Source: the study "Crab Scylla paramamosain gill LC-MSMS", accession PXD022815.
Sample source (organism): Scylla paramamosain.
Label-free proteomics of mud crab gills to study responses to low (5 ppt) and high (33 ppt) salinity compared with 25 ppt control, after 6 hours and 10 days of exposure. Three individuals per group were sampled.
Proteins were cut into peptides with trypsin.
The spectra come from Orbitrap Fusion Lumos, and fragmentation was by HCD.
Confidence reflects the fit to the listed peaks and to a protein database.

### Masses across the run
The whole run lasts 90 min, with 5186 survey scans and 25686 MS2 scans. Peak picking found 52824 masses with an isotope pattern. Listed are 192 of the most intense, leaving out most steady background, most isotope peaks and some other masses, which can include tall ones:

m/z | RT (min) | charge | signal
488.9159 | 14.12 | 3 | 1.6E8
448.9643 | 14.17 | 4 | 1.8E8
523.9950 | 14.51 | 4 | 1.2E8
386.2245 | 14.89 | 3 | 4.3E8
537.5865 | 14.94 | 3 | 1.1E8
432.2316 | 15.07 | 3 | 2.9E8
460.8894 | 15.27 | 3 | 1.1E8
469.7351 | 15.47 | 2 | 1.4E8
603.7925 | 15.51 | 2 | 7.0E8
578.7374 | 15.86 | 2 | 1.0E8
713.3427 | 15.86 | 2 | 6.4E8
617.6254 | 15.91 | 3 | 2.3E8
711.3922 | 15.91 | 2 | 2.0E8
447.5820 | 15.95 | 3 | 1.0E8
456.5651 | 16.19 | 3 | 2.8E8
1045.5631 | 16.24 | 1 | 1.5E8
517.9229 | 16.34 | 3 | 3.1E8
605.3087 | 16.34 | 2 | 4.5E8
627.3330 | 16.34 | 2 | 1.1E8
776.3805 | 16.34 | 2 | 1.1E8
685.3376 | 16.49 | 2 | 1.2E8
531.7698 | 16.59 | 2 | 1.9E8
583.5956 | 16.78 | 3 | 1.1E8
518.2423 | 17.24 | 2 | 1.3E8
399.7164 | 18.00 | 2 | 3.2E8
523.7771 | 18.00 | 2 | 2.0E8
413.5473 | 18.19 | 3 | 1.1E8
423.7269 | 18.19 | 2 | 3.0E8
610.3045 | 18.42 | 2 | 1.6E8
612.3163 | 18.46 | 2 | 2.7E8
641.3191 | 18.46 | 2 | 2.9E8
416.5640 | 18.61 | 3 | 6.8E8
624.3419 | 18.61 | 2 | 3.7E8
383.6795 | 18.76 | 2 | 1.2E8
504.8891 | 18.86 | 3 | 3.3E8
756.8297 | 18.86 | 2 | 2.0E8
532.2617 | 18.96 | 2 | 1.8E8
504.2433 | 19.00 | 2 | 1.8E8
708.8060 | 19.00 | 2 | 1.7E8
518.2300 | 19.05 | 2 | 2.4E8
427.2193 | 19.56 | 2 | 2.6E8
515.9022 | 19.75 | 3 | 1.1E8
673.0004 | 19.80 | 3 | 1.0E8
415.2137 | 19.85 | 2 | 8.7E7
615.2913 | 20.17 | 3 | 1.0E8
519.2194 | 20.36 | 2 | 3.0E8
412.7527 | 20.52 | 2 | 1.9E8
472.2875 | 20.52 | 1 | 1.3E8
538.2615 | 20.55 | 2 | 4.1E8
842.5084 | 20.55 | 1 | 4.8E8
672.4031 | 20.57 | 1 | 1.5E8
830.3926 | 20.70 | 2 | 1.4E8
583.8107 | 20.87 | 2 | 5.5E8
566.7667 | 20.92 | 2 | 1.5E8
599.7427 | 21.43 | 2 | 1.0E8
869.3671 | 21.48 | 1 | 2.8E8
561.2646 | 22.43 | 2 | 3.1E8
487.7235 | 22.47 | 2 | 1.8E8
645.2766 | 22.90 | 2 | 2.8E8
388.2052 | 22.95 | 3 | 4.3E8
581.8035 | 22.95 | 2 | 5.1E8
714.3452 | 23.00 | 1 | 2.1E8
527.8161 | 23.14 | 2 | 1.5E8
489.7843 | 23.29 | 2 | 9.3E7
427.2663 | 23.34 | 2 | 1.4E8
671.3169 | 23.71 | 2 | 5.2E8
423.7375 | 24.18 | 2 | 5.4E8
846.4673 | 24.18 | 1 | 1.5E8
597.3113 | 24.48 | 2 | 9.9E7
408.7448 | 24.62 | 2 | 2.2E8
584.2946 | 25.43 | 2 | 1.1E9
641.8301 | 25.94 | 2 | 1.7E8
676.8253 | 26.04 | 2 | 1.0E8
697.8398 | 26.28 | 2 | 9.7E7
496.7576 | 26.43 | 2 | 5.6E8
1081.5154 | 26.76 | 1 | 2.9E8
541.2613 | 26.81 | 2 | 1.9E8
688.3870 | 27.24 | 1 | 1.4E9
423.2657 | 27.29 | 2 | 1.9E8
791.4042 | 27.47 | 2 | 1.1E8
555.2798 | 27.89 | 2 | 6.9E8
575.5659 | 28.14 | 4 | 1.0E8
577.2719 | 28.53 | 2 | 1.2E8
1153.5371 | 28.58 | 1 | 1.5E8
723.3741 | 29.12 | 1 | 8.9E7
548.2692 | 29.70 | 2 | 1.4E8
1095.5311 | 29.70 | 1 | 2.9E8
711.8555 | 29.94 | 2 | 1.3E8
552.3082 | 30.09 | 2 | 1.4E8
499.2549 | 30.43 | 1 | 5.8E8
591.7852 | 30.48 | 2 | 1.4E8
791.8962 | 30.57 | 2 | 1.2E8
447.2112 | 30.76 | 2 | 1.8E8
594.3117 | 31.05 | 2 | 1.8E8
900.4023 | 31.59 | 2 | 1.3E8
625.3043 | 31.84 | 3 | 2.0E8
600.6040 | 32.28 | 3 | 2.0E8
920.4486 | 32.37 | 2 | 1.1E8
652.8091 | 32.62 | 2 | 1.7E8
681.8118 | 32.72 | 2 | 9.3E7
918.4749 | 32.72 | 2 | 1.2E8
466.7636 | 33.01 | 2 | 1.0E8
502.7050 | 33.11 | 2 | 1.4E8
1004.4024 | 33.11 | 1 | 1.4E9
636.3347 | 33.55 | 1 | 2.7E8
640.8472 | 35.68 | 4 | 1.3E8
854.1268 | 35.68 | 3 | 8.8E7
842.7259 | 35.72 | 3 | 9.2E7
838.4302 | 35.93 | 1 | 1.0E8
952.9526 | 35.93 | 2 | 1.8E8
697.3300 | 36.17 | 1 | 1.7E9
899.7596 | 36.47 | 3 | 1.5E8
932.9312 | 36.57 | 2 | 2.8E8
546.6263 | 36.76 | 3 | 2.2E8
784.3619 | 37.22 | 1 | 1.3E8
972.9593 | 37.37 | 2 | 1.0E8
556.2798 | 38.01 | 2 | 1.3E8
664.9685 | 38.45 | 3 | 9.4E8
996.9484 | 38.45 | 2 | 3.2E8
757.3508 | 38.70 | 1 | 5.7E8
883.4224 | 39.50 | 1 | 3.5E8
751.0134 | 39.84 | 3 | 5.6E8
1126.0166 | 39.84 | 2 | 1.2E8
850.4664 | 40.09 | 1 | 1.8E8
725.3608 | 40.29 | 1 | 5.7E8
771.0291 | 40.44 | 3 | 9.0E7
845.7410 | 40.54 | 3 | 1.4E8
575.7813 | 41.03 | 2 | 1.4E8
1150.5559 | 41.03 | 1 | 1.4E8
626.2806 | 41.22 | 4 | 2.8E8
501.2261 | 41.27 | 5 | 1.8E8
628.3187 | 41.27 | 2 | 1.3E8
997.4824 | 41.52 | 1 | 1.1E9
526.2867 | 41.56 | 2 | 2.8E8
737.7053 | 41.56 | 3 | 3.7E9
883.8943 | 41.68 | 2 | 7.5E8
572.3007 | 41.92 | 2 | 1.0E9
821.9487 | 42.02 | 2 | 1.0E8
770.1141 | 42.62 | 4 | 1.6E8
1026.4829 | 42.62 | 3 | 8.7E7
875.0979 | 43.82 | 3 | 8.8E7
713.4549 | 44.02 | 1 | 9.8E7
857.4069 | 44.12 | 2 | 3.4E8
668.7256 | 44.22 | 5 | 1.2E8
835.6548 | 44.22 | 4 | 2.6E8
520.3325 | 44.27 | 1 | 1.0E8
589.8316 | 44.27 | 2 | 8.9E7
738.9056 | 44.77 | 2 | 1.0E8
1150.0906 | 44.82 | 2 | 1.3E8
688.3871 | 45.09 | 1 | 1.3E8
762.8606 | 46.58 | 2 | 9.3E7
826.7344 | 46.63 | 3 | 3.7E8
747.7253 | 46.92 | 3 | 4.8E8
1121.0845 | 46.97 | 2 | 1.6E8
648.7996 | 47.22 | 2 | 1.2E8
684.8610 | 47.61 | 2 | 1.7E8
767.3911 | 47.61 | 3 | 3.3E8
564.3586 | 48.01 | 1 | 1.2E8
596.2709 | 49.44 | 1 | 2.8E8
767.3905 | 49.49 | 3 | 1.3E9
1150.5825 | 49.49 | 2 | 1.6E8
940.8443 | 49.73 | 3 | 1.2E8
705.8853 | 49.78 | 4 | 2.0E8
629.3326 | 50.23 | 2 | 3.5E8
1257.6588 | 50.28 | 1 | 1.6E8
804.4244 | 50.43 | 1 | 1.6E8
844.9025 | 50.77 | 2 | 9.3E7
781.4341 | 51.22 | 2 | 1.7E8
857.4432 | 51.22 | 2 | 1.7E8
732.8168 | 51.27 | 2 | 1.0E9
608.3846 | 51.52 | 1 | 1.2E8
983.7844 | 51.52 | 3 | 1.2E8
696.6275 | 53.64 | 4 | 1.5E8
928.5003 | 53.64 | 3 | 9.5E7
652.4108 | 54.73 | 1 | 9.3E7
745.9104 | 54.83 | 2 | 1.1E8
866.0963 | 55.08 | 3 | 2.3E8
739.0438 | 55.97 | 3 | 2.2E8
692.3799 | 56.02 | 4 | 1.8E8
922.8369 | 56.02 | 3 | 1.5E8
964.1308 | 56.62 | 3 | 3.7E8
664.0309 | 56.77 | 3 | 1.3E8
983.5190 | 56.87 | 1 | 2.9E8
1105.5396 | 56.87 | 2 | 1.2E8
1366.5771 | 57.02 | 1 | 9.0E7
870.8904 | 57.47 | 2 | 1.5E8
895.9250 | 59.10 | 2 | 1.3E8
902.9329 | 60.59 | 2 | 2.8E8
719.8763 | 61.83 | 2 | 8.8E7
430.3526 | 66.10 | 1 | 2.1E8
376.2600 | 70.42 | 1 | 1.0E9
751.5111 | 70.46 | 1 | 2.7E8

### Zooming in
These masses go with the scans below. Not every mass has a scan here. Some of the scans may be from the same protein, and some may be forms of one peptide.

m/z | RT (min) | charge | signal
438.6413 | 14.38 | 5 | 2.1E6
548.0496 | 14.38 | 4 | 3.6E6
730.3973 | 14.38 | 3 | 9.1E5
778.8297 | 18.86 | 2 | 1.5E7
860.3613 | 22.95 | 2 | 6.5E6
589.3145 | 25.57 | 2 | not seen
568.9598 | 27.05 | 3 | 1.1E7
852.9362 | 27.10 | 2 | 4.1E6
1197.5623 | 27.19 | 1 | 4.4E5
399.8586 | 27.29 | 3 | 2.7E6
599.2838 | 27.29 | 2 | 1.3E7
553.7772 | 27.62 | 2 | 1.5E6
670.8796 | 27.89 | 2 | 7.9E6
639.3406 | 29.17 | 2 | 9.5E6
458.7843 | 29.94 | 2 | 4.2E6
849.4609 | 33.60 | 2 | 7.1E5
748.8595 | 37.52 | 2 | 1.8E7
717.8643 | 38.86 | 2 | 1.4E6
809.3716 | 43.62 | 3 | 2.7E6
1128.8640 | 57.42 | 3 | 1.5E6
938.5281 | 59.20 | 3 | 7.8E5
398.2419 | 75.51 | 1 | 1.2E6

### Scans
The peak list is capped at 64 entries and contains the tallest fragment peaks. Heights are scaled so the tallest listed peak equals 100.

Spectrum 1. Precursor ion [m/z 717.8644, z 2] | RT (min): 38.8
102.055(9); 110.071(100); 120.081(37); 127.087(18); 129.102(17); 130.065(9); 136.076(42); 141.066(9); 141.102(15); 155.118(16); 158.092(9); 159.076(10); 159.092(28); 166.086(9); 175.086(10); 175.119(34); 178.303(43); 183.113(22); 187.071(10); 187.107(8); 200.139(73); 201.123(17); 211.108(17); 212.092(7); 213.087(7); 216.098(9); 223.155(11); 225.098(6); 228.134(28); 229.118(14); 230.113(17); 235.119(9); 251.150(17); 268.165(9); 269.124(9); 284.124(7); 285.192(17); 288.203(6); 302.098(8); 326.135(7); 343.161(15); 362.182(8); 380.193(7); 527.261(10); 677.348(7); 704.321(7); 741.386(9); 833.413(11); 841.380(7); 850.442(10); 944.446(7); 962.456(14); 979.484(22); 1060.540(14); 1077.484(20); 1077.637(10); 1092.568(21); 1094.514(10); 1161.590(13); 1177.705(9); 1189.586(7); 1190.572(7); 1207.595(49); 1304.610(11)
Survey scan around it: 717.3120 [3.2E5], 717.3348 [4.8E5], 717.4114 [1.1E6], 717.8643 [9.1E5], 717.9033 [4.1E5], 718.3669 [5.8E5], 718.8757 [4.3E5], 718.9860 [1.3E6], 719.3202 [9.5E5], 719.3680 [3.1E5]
Candidate: NLDIERPSYTNL
Confidence in the match: 99%
Source protein: Tubulin alpha chain (O3P69_015152, A0AAW0T2R9)
What each peak is:
m/z 200.139: a2
m/z 1207.595: y10
m/z 136.076: imm. Y
m/z 228.134: b2
m/z 979.484: y8
m/z 1092.568: y9
m/z 211.108: b2-17
m/z 343.161: b3
m/z 962.456: y8-17
m/z 229.118: y2-17
m/z 1161.590: a10
m/z 833.413: y7-17
m/z 850.442: y7
m/z 102.055: imm. E
m/z 741.386: b6
m/z 1190.572: y10-17
m/z 326.135: b3-17
m/z 1189.586: b10

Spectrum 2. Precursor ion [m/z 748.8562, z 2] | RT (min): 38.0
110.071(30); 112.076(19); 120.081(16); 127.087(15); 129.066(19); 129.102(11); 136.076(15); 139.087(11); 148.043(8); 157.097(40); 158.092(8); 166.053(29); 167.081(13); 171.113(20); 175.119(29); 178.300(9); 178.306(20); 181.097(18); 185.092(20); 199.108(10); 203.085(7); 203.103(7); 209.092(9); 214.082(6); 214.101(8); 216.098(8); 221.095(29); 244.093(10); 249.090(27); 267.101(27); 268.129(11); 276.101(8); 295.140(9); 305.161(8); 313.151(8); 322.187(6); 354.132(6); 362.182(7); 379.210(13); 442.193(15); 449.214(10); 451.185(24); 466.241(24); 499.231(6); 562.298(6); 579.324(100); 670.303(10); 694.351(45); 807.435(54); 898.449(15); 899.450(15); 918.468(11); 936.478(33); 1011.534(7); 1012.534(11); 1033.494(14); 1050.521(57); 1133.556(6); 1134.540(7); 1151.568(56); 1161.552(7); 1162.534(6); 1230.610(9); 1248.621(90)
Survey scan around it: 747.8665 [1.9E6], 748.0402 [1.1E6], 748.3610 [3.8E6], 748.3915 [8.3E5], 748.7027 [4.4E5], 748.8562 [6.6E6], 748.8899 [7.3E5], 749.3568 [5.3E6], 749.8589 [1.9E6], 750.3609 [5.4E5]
Candidate: M(ox)TPTNELDLSGFR
Confidence in the match: 99%
Source protein: Cytochrome c oxidase subunit 2 (COX2, C1KGZ2)
What each peak is:
m/z 579.324: y5
m/z 1248.621: y11
m/z 1050.521: y9
m/z 1151.568: y10
m/z 807.435: y7
m/z 694.351: y6
m/z 936.478: y8
m/z 221.095: a2
m/z 175.119: y1
m/z 249.090: b2
m/z 466.241: y4
m/z 185.092: b2-64
m/z 171.113: int. TP-28
m/z 181.097: int. TP-18
m/z 120.081: imm. F
m/z 442.193: int. PTNE
m/z 1033.494: y9-17
m/z 379.210: y3
m/z 918.468: y8-18
m/z 449.214: y4-17
m/z 244.093: int. NE
m/z 199.108: int. TP
m/z 670.303: int. PTNELD
m/z 295.140: int. PTN-18
m/z 1230.610: y11-18
m/z 158.092: y1-17
m/z 216.098: int. TN
m/z 313.151: int. PTN
m/z 305.161: y2-17
m/z 1134.540: y10-17
m/z 362.182: y3-17
m/z 1133.556: y10-18
m/z 562.298: y5-17
m/z 322.187: y2

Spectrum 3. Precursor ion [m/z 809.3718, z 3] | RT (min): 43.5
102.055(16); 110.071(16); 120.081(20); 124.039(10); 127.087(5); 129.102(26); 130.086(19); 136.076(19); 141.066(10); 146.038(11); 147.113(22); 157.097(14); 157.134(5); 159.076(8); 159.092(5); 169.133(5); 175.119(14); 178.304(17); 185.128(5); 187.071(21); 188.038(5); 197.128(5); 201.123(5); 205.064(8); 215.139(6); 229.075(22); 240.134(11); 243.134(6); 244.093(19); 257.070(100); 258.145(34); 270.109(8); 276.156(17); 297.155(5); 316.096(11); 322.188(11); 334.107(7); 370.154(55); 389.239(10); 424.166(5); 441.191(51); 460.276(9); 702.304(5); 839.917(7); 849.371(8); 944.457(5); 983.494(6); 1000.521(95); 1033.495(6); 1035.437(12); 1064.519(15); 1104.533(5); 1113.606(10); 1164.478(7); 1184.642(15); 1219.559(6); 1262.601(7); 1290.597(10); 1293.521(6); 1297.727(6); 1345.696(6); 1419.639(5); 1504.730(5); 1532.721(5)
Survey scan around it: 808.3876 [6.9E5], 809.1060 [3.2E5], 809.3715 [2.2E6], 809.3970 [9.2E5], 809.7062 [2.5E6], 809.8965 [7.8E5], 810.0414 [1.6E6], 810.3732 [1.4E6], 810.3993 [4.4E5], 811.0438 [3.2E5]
Candidate: VGEGM(ox)EEGEFTEAREDLAALEK
Confidence in the match: 90%
Source protein: Tubulin alpha chain (O3P69_015152, A0AAW0T2R9)
What each peak is:
m/z 258.145: a3
m/z 129.102: a2
m/z 147.113: y1
m/z 120.081: imm. F
m/z 130.086: y1-17
m/z 276.156: y2
m/z 102.055: imm. E
m/z 157.097: b2
m/z 389.239: y3
m/z 460.276: y4
m/z 839.917: y15^2
m/z 1345.696: y12

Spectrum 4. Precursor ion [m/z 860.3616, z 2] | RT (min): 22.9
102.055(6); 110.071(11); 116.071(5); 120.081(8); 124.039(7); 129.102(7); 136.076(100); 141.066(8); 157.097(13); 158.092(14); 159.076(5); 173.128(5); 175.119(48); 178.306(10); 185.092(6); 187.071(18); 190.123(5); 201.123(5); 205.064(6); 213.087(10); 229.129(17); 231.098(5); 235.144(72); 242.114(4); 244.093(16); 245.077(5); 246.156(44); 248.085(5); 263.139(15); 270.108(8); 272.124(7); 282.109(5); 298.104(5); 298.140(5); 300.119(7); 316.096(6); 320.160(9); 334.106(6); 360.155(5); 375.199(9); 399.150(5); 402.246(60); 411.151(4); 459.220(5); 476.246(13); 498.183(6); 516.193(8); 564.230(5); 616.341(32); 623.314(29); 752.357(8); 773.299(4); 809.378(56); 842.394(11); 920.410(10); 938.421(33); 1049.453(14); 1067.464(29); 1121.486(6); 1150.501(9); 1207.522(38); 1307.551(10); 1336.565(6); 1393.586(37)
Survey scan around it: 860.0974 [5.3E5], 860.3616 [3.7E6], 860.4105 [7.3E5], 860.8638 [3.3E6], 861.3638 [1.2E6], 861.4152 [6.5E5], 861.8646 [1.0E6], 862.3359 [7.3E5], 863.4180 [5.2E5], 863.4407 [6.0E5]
Candidate: YVGEGM(ox)EEGEFTEAR
Confidence in the match: 99%
Source protein: Tubulin alpha chain (O3P69_015152, A0AAW0T2R9)
What each peak is:
m/z 136.076: imm. Y
m/z 235.144: a2
m/z 809.378: y7
m/z 175.119: y1
m/z 246.156: y2
m/z 1207.522: y11-64
m/z 1393.586: y13-64
m/z 938.421: y8
m/z 1067.464: y9
m/z 623.314: y5
m/z 187.071: int. GE
m/z 229.129: y2-17
m/z 244.093: int. GEG
m/z 263.139: b2
m/z 1049.453: y9-18
m/z 158.092: y1-17
m/z 476.246: y4
m/z 157.097: int. VG
m/z 920.410: y8-18
m/z 213.087: int. TE-18
m/z 1150.501: y10-64
m/z 320.160: b3
m/z 375.199: y3
m/z 120.081: imm. F
m/z 752.357: y6
m/z 129.102: int. VG-28
m/z 316.096: int. EGM(ox)-18
m/z 1336.565: y12-64
m/z 102.055: imm. E
m/z 205.064: int. GM(ox)
m/z 334.106: int. EGM(ox)
m/z 159.076: int. GE-28
m/z 459.220: y4-17
m/z 231.098: int. TE

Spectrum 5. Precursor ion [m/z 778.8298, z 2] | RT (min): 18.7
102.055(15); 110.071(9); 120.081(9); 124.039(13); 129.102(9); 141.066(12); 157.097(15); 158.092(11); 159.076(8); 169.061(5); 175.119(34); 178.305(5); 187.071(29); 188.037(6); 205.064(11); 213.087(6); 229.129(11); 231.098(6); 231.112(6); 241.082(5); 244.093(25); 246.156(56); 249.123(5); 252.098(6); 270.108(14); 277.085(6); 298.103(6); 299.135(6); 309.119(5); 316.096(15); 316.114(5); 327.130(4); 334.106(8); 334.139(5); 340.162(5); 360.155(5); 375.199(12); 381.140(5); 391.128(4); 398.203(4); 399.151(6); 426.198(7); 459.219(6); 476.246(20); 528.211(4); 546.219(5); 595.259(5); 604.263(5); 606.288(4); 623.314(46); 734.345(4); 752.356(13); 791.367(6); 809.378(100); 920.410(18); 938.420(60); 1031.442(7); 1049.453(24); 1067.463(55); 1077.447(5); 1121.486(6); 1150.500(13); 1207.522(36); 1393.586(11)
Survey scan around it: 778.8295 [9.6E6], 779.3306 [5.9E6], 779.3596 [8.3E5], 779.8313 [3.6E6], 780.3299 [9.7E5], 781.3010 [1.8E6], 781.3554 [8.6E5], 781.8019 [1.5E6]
Relative to scan 4, this peptide measures about 163.06 Da lighter. Shared peaks include that scan's y2, y3, y4, y5, y6, y7, y8 and y9. Shifted by that mass: that scan's b3 to 157.097 (b2 here).
Candidate: VGEGM(ox)EEGEFTEAR
Confidence in the match: 99%
Source protein: Tubulin alpha chain (O3P69_015152, A0AAW0T2R9)
What each peak is:
m/z 809.378: y7
m/z 938.420: y8
m/z 246.156: y2
m/z 1067.463: y9
m/z 623.314: y5
m/z 1207.522: y11-64
m/z 175.119: y1
m/z 187.071: int. GE
m/z 244.093: int. GEG
m/z 1049.453: y9-18
m/z 476.246: y4
m/z 920.410: y8-18
m/z 157.097: b2
m/z 102.055: imm. E
m/z 316.096: int. EGM(ox)-18
m/z 1150.500: y10-64
m/z 752.356: y6
m/z 375.199: y3
m/z 1393.586: y13-64
m/z 229.129: y2-17
m/z 158.092: y1-17
m/z 205.064: int. GM(ox)
m/z 120.081: imm. F
m/z 129.102: a2
m/z 334.106: int. EGM(ox)
m/z 159.076: int. GE-28
m/z 426.198: b5-64
m/z 298.103: int. EEG-18
m/z 231.112: int. FT-18
m/z 213.087: int. TE-18
m/z 231.098: int. TE
m/z 459.219: y4-17
m/z 277.085: int. M(ox)E
m/z 791.367: y7-18
m/z 316.114: int. EEG
m/z 249.123: int. FT
m/z 169.061: int. GE-18
m/z 334.139: int. GEF
m/z 606.288: y5-17
m/z 734.345: y6-18
m/z 391.128: int. GEGM(ox)

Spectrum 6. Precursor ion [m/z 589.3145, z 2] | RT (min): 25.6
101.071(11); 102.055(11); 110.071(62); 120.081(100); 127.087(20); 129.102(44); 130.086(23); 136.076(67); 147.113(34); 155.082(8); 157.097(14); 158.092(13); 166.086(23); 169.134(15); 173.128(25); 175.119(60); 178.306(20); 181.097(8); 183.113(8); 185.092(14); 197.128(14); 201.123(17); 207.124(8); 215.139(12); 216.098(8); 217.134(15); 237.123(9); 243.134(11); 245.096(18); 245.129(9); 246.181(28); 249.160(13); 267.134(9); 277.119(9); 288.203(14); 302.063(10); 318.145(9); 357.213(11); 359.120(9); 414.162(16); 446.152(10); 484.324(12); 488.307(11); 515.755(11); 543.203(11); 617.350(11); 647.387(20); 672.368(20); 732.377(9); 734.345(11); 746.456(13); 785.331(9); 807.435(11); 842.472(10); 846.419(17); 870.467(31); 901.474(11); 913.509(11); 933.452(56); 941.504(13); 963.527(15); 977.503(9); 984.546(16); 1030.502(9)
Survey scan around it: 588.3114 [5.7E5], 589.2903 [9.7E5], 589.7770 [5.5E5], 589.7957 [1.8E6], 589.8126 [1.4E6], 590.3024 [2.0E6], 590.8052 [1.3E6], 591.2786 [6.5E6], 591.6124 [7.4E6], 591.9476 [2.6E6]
Candidate: TSNEVYPVLR
Confidence in the match: 99%
Source protein: FAS1 domain-containing protein (O3P69_007594, A0AAW0V1C4)
What each peak is:
m/z 136.076: imm. Y
m/z 175.119: y1
m/z 647.387: y5
m/z 414.162: b4-18
m/z 288.203: y2
m/z 158.092: y1-17
m/z 746.456: y6
m/z 484.324: y4
m/z 102.055: imm. E
Probable co-eluting peptide: FPSNDELEVK, charge 2, m/z 589.29; its peaks: y1 147.113, b2 245.129, y2 246.181, y4 488.307, y5 617.350, y6 732.377, y7 846.419, y8 933.452, y9 1030.502

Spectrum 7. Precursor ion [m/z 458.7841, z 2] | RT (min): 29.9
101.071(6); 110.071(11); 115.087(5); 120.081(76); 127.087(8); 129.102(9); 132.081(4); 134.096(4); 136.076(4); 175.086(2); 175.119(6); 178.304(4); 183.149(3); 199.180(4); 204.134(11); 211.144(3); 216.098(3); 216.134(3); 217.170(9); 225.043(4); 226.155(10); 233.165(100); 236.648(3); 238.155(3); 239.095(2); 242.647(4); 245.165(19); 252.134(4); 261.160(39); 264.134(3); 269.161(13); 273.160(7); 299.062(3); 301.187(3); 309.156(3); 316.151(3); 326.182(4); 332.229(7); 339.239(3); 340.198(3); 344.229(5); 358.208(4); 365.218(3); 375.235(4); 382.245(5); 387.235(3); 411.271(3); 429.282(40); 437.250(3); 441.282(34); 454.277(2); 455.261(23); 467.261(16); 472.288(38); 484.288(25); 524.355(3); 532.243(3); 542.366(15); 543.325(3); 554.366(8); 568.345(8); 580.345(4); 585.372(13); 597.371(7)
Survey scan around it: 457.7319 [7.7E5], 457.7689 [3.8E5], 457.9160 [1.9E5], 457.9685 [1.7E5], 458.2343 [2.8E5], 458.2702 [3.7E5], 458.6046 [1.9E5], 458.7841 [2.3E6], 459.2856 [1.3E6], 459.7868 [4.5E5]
Candidate: FIALPSLR
Confidence in the match: 98%
Source protein: Cytochrome c oxidase subunit 2 (COX2, C1KGZ2)
What each peak is:
m/z 233.165: a2
m/z 120.081: imm. F
m/z 261.160: b2
m/z 472.288: y4
m/z 455.261: y4-17
m/z 585.372: y5
m/z 568.345: y5-17
m/z 175.119: y1
m/z 375.235: y3
m/z 358.208: y3-17
m/z 183.149: int. LP-28
m/z 211.144: int. LP
m/z 236.648: y4^2
m/z 454.277: y4-18

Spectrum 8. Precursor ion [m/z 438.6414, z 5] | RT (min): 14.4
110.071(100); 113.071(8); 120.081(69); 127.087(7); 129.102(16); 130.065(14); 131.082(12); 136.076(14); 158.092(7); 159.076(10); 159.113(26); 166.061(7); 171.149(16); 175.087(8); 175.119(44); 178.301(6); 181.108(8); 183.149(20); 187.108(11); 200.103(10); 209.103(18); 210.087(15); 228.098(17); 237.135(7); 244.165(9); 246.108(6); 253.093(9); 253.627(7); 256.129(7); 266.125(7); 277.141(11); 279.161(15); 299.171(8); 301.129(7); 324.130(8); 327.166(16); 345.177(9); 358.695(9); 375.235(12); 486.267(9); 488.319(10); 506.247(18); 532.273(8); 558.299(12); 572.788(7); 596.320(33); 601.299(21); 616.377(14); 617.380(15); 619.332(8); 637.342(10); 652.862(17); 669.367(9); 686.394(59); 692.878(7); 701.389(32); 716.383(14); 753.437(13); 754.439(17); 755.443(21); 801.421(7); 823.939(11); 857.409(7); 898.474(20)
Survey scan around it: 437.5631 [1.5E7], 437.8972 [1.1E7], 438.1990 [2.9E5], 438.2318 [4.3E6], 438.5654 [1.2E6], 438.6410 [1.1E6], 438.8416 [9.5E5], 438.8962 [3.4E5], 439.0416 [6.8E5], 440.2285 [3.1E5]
Candidate: ASSVVVSGTPIHRPN(deam)GQTRPK
Confidence in the match: 98%
Source protein: Fumarylacetoacetase (O3P69_006193, A0AAW0U9E2)
What each peak is:
m/z 110.071: imm. H
m/z 686.394: y6
m/z 596.320: y10^2
m/z 701.389: y12^2
m/z 898.474: y8
m/z 506.247: int. HRPN(deam)
m/z 652.862: y11^2
m/z 228.098: b3-18
m/z 327.166: b4-18
m/z 129.102: y1-18
m/z 716.383: int. PIHRPN(deam)
m/z 131.082: a2
m/z 823.939: y15^2
m/z 159.076: b2
m/z 244.165: y2
m/z 345.177: b4
m/z 692.878: y12-17^2
m/z 256.129: int. GTP
m/z 801.421: y7
m/z 246.108: b3

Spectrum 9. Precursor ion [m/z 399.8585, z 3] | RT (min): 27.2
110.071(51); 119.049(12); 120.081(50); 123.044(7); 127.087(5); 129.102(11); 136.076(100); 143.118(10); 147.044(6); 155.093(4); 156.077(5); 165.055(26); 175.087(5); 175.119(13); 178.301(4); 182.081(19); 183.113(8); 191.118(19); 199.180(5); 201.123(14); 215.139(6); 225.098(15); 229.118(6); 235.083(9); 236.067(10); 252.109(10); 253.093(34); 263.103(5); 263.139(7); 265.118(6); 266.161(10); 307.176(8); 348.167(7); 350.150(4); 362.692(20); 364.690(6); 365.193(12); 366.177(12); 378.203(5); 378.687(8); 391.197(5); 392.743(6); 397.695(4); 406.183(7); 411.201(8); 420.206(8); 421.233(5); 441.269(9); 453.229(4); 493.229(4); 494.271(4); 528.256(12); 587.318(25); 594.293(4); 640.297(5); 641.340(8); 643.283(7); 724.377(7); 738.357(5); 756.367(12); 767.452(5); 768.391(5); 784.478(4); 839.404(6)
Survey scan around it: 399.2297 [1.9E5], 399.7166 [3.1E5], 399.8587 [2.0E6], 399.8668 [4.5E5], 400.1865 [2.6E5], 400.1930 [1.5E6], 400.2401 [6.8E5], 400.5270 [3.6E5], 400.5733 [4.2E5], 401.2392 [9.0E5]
Candidate: LDHKFDLM(ox)Y
Confidence in the match: 80%
Source protein: Tubulin alpha chain (O3P69_015152, A0AAW0T2R9), if the peptide is right
What each peak is:
m/z 136.076: imm. Y
m/z 110.071: imm. H
m/z 120.081: imm. F
m/z 182.081: y1
m/z 201.123: a2
m/z 756.367: b6
m/z 366.177: b3
m/z 528.256: int. DHKF
m/z 641.340: b5
m/z 378.687: b6^2
m/z 348.167: b3-18
m/z 265.118: y2-64
m/z 229.118: b2
m/z 640.297: y5-64
m/z 768.391: y6-64
m/z 738.357: b6-18
m/z 378.203: y3-64
m/z 391.197: int. KFD
m/z 493.229: y4-64
m/z 494.271: b4

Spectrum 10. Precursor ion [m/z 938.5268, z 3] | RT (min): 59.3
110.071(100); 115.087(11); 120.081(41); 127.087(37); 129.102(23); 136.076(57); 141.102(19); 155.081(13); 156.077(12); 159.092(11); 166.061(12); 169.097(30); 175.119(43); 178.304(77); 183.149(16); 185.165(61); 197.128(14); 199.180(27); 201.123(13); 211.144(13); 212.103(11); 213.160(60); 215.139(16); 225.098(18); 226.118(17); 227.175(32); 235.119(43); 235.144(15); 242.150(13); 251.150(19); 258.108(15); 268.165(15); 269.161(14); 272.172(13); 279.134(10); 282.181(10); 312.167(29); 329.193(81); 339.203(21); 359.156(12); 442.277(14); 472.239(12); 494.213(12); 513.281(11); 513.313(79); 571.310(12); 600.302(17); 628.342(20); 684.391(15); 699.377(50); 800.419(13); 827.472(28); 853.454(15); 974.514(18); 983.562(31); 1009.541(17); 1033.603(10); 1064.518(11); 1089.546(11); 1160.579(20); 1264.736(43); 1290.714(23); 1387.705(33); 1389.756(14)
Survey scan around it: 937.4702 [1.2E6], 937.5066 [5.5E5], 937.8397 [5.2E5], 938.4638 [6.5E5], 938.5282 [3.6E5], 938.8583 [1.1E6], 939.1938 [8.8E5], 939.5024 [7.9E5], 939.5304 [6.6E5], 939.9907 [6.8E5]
Candidate: no confident match

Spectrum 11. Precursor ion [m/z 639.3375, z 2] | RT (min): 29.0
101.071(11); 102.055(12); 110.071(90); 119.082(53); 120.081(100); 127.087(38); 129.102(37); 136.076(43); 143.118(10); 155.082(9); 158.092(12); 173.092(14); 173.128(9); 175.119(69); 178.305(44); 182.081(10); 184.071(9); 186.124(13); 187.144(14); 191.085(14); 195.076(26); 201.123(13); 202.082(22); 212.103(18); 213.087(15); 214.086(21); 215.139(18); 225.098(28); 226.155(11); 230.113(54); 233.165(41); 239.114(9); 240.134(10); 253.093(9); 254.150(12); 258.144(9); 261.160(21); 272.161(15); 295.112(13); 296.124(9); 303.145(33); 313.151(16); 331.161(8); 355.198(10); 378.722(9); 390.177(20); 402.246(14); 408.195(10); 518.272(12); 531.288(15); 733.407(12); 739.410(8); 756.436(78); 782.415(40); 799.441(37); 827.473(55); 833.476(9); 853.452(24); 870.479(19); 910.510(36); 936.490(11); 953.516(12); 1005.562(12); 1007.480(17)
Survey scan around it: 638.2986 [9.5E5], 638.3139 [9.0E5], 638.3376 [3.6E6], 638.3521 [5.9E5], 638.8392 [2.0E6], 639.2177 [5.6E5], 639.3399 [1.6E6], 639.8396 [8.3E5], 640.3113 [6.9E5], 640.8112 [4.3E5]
Candidate: IFM(ox)APK(carb)LNER
Confidence in the match: 85%
Source protein: Tyrosinase copper-binding domain-containing protein (O3P69_020255, A0AAW0TNJ4)
What each peak is:
m/z 120.081: imm. F
m/z 175.119: y1
m/z 233.165: a2
m/z 782.415: y6-17
m/z 799.441: y6
m/z 910.510: b8-64
m/z 853.452: y7-17
m/z 261.160: b2
m/z 870.479: y7
m/z 531.288: y4
m/z 953.516: y8-64
m/z 102.055: imm. E
m/z 158.092: y1-17
m/z 408.195: b3

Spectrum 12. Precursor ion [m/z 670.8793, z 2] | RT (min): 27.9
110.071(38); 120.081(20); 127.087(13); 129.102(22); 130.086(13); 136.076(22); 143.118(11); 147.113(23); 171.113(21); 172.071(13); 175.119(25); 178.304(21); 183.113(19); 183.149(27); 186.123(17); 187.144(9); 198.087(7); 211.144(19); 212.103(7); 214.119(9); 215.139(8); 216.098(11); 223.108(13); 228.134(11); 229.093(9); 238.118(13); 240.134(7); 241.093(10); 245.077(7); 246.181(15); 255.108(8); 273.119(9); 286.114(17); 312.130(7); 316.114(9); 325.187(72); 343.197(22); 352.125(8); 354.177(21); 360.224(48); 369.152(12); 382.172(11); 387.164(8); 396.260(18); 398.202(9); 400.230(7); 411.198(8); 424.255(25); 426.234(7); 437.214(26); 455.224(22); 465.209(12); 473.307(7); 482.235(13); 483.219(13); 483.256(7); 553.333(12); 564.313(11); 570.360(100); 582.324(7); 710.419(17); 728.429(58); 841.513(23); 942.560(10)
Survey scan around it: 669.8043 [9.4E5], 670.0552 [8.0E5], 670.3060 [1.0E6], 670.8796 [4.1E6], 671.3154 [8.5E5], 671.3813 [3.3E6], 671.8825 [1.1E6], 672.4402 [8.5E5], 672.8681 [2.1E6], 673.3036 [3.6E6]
Candidate: IGGGNTLGTPINVK
Confidence in the match: 99%
Source protein: Fumarylacetoacetase (O3P69_006193, A0AAW0U9E2)
What each peak is:
m/z 570.360: y5
m/z 325.187: int. PIN
m/z 728.429: y7
m/z 360.224: y3
m/z 424.255: int. PINV
m/z 147.113: y1
m/z 841.513: y8
m/z 129.102: y1-18
m/z 343.197: y3-17
m/z 171.113: b2
m/z 710.419: y7-18
m/z 286.114: int. GGGN
m/z 246.181: y2
m/z 130.086: y1-17
m/z 482.235: b6-18
m/z 172.071: int. GGG
m/z 483.219: b6-17
m/z 553.333: y5-17
m/z 143.118: a2
m/z 228.134: b3
m/z 382.172: b5-17
m/z 942.560: y9
m/z 229.093: int. GGN
m/z 273.119: int. GNT
m/z 255.108: int. GNT-18
m/z 473.307: y4
m/z 426.234: int. TPIN

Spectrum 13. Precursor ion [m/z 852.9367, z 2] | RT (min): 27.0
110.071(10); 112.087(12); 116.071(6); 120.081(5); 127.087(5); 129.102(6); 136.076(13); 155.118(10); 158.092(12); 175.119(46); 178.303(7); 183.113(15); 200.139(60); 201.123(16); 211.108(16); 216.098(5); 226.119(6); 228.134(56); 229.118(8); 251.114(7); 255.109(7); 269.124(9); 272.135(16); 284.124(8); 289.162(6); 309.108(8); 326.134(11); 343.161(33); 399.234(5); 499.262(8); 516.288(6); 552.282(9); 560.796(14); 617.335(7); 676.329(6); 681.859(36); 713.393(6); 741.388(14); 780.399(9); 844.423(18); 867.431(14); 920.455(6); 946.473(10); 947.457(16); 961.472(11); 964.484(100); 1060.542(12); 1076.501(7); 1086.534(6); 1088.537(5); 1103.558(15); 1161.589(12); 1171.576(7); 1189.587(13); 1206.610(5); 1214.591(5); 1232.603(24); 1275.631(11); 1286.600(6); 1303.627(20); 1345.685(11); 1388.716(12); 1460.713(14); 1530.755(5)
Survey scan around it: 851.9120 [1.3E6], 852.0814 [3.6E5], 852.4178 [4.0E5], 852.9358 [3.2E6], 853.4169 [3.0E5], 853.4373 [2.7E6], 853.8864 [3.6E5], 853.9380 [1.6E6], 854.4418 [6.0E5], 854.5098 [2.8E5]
Relative to scan 1, this peptide measures about 270.14 Da heavier. The peaks in common include that scan's b2, b3, b6 and b10.
Candidate: NLDIERPSYTNLNR
Confidence in the match: 99%
Source protein: Tubulin alpha chain (O3P69_015152, A0AAW0T2R9)
What each peak is:
m/z 964.484: y8
m/z 200.139: a2
m/z 228.134: b2
m/z 175.119: y1
m/z 681.859: y11^2
m/z 343.161: b3
m/z 1232.603: y10-17
m/z 1303.627: b11
m/z 844.423: parent-17^2
m/z 947.457: y8-17
m/z 211.108: b2-17
m/z 201.123: int. LD-28
m/z 272.135: y2-17
m/z 1103.558: y9-17
m/z 560.796: y9^2
m/z 741.388: b6
m/z 867.431: y7
m/z 1460.713: y12-17
m/z 136.076: imm. Y
m/z 1189.587: b10
m/z 1161.589: a10
m/z 1060.542: a9
m/z 112.087: imm. R-17
m/z 158.092: y1-17
m/z 1345.685: y11-17
m/z 326.134: b3-17
m/z 1275.631: a11
m/z 946.473: y8-18
m/z 780.399: y6
m/z 552.282: y9-17^2
m/z 499.262: y4-17
m/z 229.118: int. LD
m/z 617.335: y5
m/z 1171.576: b10-18
m/z 1286.600: b11-17
m/z 289.162: y2
m/z 713.393: a6
m/z 516.288: y4
m/z 676.329: int. PSYTNL
m/z 216.098: int. TN
m/z 1530.755: b13
m/z 399.234: int. IER
m/z 1088.537: b9

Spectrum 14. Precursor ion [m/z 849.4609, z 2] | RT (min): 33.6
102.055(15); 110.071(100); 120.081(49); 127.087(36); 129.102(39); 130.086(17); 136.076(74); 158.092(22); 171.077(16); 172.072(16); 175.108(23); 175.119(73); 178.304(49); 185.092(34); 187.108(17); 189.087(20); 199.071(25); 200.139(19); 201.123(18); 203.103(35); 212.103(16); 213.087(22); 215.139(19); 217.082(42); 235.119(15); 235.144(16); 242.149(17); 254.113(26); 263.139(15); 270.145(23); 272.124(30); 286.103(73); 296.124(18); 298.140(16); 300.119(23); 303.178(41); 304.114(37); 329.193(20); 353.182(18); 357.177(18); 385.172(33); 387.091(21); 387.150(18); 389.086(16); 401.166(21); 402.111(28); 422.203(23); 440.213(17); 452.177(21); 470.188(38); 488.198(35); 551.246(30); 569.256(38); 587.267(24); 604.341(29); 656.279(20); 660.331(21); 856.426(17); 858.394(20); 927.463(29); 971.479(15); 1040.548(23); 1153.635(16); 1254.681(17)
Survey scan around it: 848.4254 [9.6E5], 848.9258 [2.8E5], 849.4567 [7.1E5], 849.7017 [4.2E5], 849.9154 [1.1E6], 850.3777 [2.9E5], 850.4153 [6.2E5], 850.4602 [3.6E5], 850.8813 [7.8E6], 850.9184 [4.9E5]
Candidate: TTIQTLLAHDQSTLR
Confidence in the match: 99%
Source protein: Fumarylacetoacetase (O3P69_006193, A0AAW0U9E2)
What each peak is:
m/z 110.071: imm. H
m/z 175.119: y1
m/z 203.103: b2
m/z 185.092: b2-18
m/z 927.463: y8
m/z 604.341: y5
m/z 1040.548: y9
m/z 175.108: a2
m/z 158.092: y1-17
m/z 856.426: y7
m/z 1254.681: y11
m/z 1153.635: y10

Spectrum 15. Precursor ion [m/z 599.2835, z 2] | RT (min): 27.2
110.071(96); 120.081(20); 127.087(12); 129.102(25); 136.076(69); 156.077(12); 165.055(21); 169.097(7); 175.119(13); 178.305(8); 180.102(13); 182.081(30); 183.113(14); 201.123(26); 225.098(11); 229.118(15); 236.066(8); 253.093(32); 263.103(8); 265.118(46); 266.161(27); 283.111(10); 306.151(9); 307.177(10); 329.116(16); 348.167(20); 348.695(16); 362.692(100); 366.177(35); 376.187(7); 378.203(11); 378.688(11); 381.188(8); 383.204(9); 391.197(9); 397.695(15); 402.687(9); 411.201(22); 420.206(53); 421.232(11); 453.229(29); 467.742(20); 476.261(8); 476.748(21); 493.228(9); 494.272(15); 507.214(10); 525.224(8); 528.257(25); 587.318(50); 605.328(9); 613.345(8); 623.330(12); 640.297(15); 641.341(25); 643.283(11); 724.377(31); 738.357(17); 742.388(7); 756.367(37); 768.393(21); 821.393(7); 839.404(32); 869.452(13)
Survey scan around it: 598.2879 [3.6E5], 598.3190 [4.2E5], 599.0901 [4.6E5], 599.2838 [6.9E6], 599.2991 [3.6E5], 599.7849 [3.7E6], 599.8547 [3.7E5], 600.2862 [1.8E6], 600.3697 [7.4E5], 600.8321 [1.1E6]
Candidate: LDHKFDLM(ox)Y
Confidence in the match: 99%
Source protein: Tubulin alpha chain (O3P69_015152, A0AAW0T2R9)
What each peak is:
m/z 110.071: imm. H
m/z 136.076: imm. Y
m/z 265.118: y2-64
m/z 756.367: b6
m/z 366.177: b3
m/z 182.081: y1
m/z 201.123: a2
m/z 641.341: b5
m/z 528.257: int. DHKF
m/z 768.393: y6-64
m/z 348.167: b3-18
m/z 120.081: imm. F
m/z 738.357: b6-18
m/z 329.116: y2
m/z 494.272: b4
m/z 640.297: y5-64
m/z 229.118: b2
m/z 869.452: b7
m/z 623.330: b5-18
m/z 378.203: y3-64
m/z 378.688: b6^2
m/z 391.197: int. KFD
m/z 493.228: y4-64
m/z 476.261: b4-18
m/z 613.345: a5
m/z 381.188: int. DHK
m/z 376.187: int. FDL

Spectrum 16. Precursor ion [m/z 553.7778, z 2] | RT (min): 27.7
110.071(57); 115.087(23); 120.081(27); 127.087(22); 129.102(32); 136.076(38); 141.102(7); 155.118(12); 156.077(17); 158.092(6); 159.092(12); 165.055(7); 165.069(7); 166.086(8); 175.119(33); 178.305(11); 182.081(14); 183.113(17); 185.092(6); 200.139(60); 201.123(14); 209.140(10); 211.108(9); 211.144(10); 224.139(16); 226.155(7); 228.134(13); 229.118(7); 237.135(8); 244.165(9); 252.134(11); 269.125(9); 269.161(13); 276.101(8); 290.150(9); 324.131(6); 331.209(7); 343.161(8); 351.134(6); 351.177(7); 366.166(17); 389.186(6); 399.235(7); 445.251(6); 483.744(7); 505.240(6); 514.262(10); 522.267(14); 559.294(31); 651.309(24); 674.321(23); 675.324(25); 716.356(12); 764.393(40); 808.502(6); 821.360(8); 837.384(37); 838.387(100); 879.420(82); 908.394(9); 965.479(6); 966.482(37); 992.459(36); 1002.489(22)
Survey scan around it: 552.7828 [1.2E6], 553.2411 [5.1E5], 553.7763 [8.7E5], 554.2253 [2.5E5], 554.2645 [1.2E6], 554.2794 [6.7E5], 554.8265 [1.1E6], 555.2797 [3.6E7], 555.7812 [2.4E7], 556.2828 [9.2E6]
Relative to scan 1, this peptide measures about 328.17 Da lighter. The peaks in common include that scan's b2 and b3. Moved by the same mass: that scan's y7 to 522.267 (y4 here), y8 to 651.309 (y5 here), y9 to 764.393 (y6 here), y10 to 879.420 (y7 here).
Candidate: NLDIERPSY
Confidence in the match: 99%
Source protein: Tubulin alpha chain (O3P69_015152, A0AAW0T2R9)
What each peak is:
m/z 879.420: y7
m/z 200.139: a2
m/z 764.393: y6
m/z 136.076: imm. Y
m/z 651.309: y5
m/z 366.166: y3
m/z 182.081: y1
m/z 522.267: y4
m/z 228.134: b2
m/z 514.262: int. DIER
m/z 211.108: b2-17
m/z 343.161: b3
m/z 399.235: int. IER
m/z 505.240: y4-17

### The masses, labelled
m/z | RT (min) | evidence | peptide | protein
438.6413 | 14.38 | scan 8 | ASSVVVSGTPIHRPN(deam)GQTRPK | Fumarylacetoacetase (A0AAW0U9E2)
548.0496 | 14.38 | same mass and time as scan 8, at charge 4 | ASSVVVSGTPIHRPN(deam)GQTRPK | Fumarylacetoacetase (A0AAW0U9E2)
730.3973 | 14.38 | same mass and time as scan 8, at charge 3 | ASSVVVSGTPIHRPN(deam)GQTRPK | Fumarylacetoacetase (A0AAW0U9E2)
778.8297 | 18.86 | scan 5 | VGEGM(ox)EEGEFTEAR | Tubulin alpha chain (A0AAW0T2R9)
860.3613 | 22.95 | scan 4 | YVGEGM(ox)EEGEFTEAR | Tubulin alpha chain (A0AAW0T2R9)
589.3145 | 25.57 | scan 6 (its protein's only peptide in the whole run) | TSNEVYPVLR | FAS1 domain-containing protein (A0AAW0V1C4) (rests on one peptide)
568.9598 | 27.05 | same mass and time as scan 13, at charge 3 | NLDIERPSYTNLNR | Tubulin alpha chain (A0AAW0T2R9)
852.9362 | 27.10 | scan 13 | NLDIERPSYTNLNR | Tubulin alpha chain (A0AAW0T2R9)
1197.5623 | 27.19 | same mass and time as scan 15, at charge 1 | LDHKFDLM(ox)Y | Tubulin alpha chain (A0AAW0T2R9)
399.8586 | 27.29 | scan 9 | LDHKFDLM(ox)Y (uncertain) | Tubulin alpha chain (A0AAW0T2R9), if the peptide is right
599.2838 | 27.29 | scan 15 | LDHKFDLM(ox)Y | Tubulin alpha chain (A0AAW0T2R9)
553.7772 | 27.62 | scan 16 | NLDIERPSY | Tubulin alpha chain (A0AAW0T2R9)
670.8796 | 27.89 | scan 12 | IGGGNTLGTPINVK | Fumarylacetoacetase (A0AAW0U9E2)
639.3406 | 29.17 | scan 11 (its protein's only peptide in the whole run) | IFM(ox)APK(carb)LNER | Tyrosinase copper-binding domain-containing protein (A0AAW0TNJ4) (rests on one peptide)
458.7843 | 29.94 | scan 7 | FIALPSLR | COX2
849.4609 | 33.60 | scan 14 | TTIQTLLAHDQSTLR | Fumarylacetoacetase (A0AAW0U9E2)
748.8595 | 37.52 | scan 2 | M(ox)TPTNELDLSGFR | COX2
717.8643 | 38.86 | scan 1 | NLDIERPSYTNL | Tubulin alpha chain (A0AAW0T2R9)
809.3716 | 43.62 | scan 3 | VGEGM(ox)EEGEFTEAREDLAALEK | Tubulin alpha chain (A0AAW0T2R9)
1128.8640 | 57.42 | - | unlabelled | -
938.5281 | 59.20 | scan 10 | unlabelled | -
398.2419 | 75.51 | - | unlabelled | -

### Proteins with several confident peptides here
- Scans 1, 3, 4, 5, 13, 15 and 16: 7 peptides of Tubulin alpha chain (O3P69_015152, A0AAW0T2R9). These scans cover residues 216-229, 391-399 and 408-430 of its 450 residues. Scan 9 may belong here too.
- Scans 2 and 7: 2 peptides of Cytochrome c oxidase subunit 2 (COX2, C1KGZ2). These scans cover residues 75-82 and 122-134 of its 228 residues.
- Scans 8, 12 and 14: 3 peptides of Fumarylacetoacetase (O3P69_006193, A0AAW0U9E2). These scans cover residues 84-98, 164-184 and 207-220 of its 420 residues.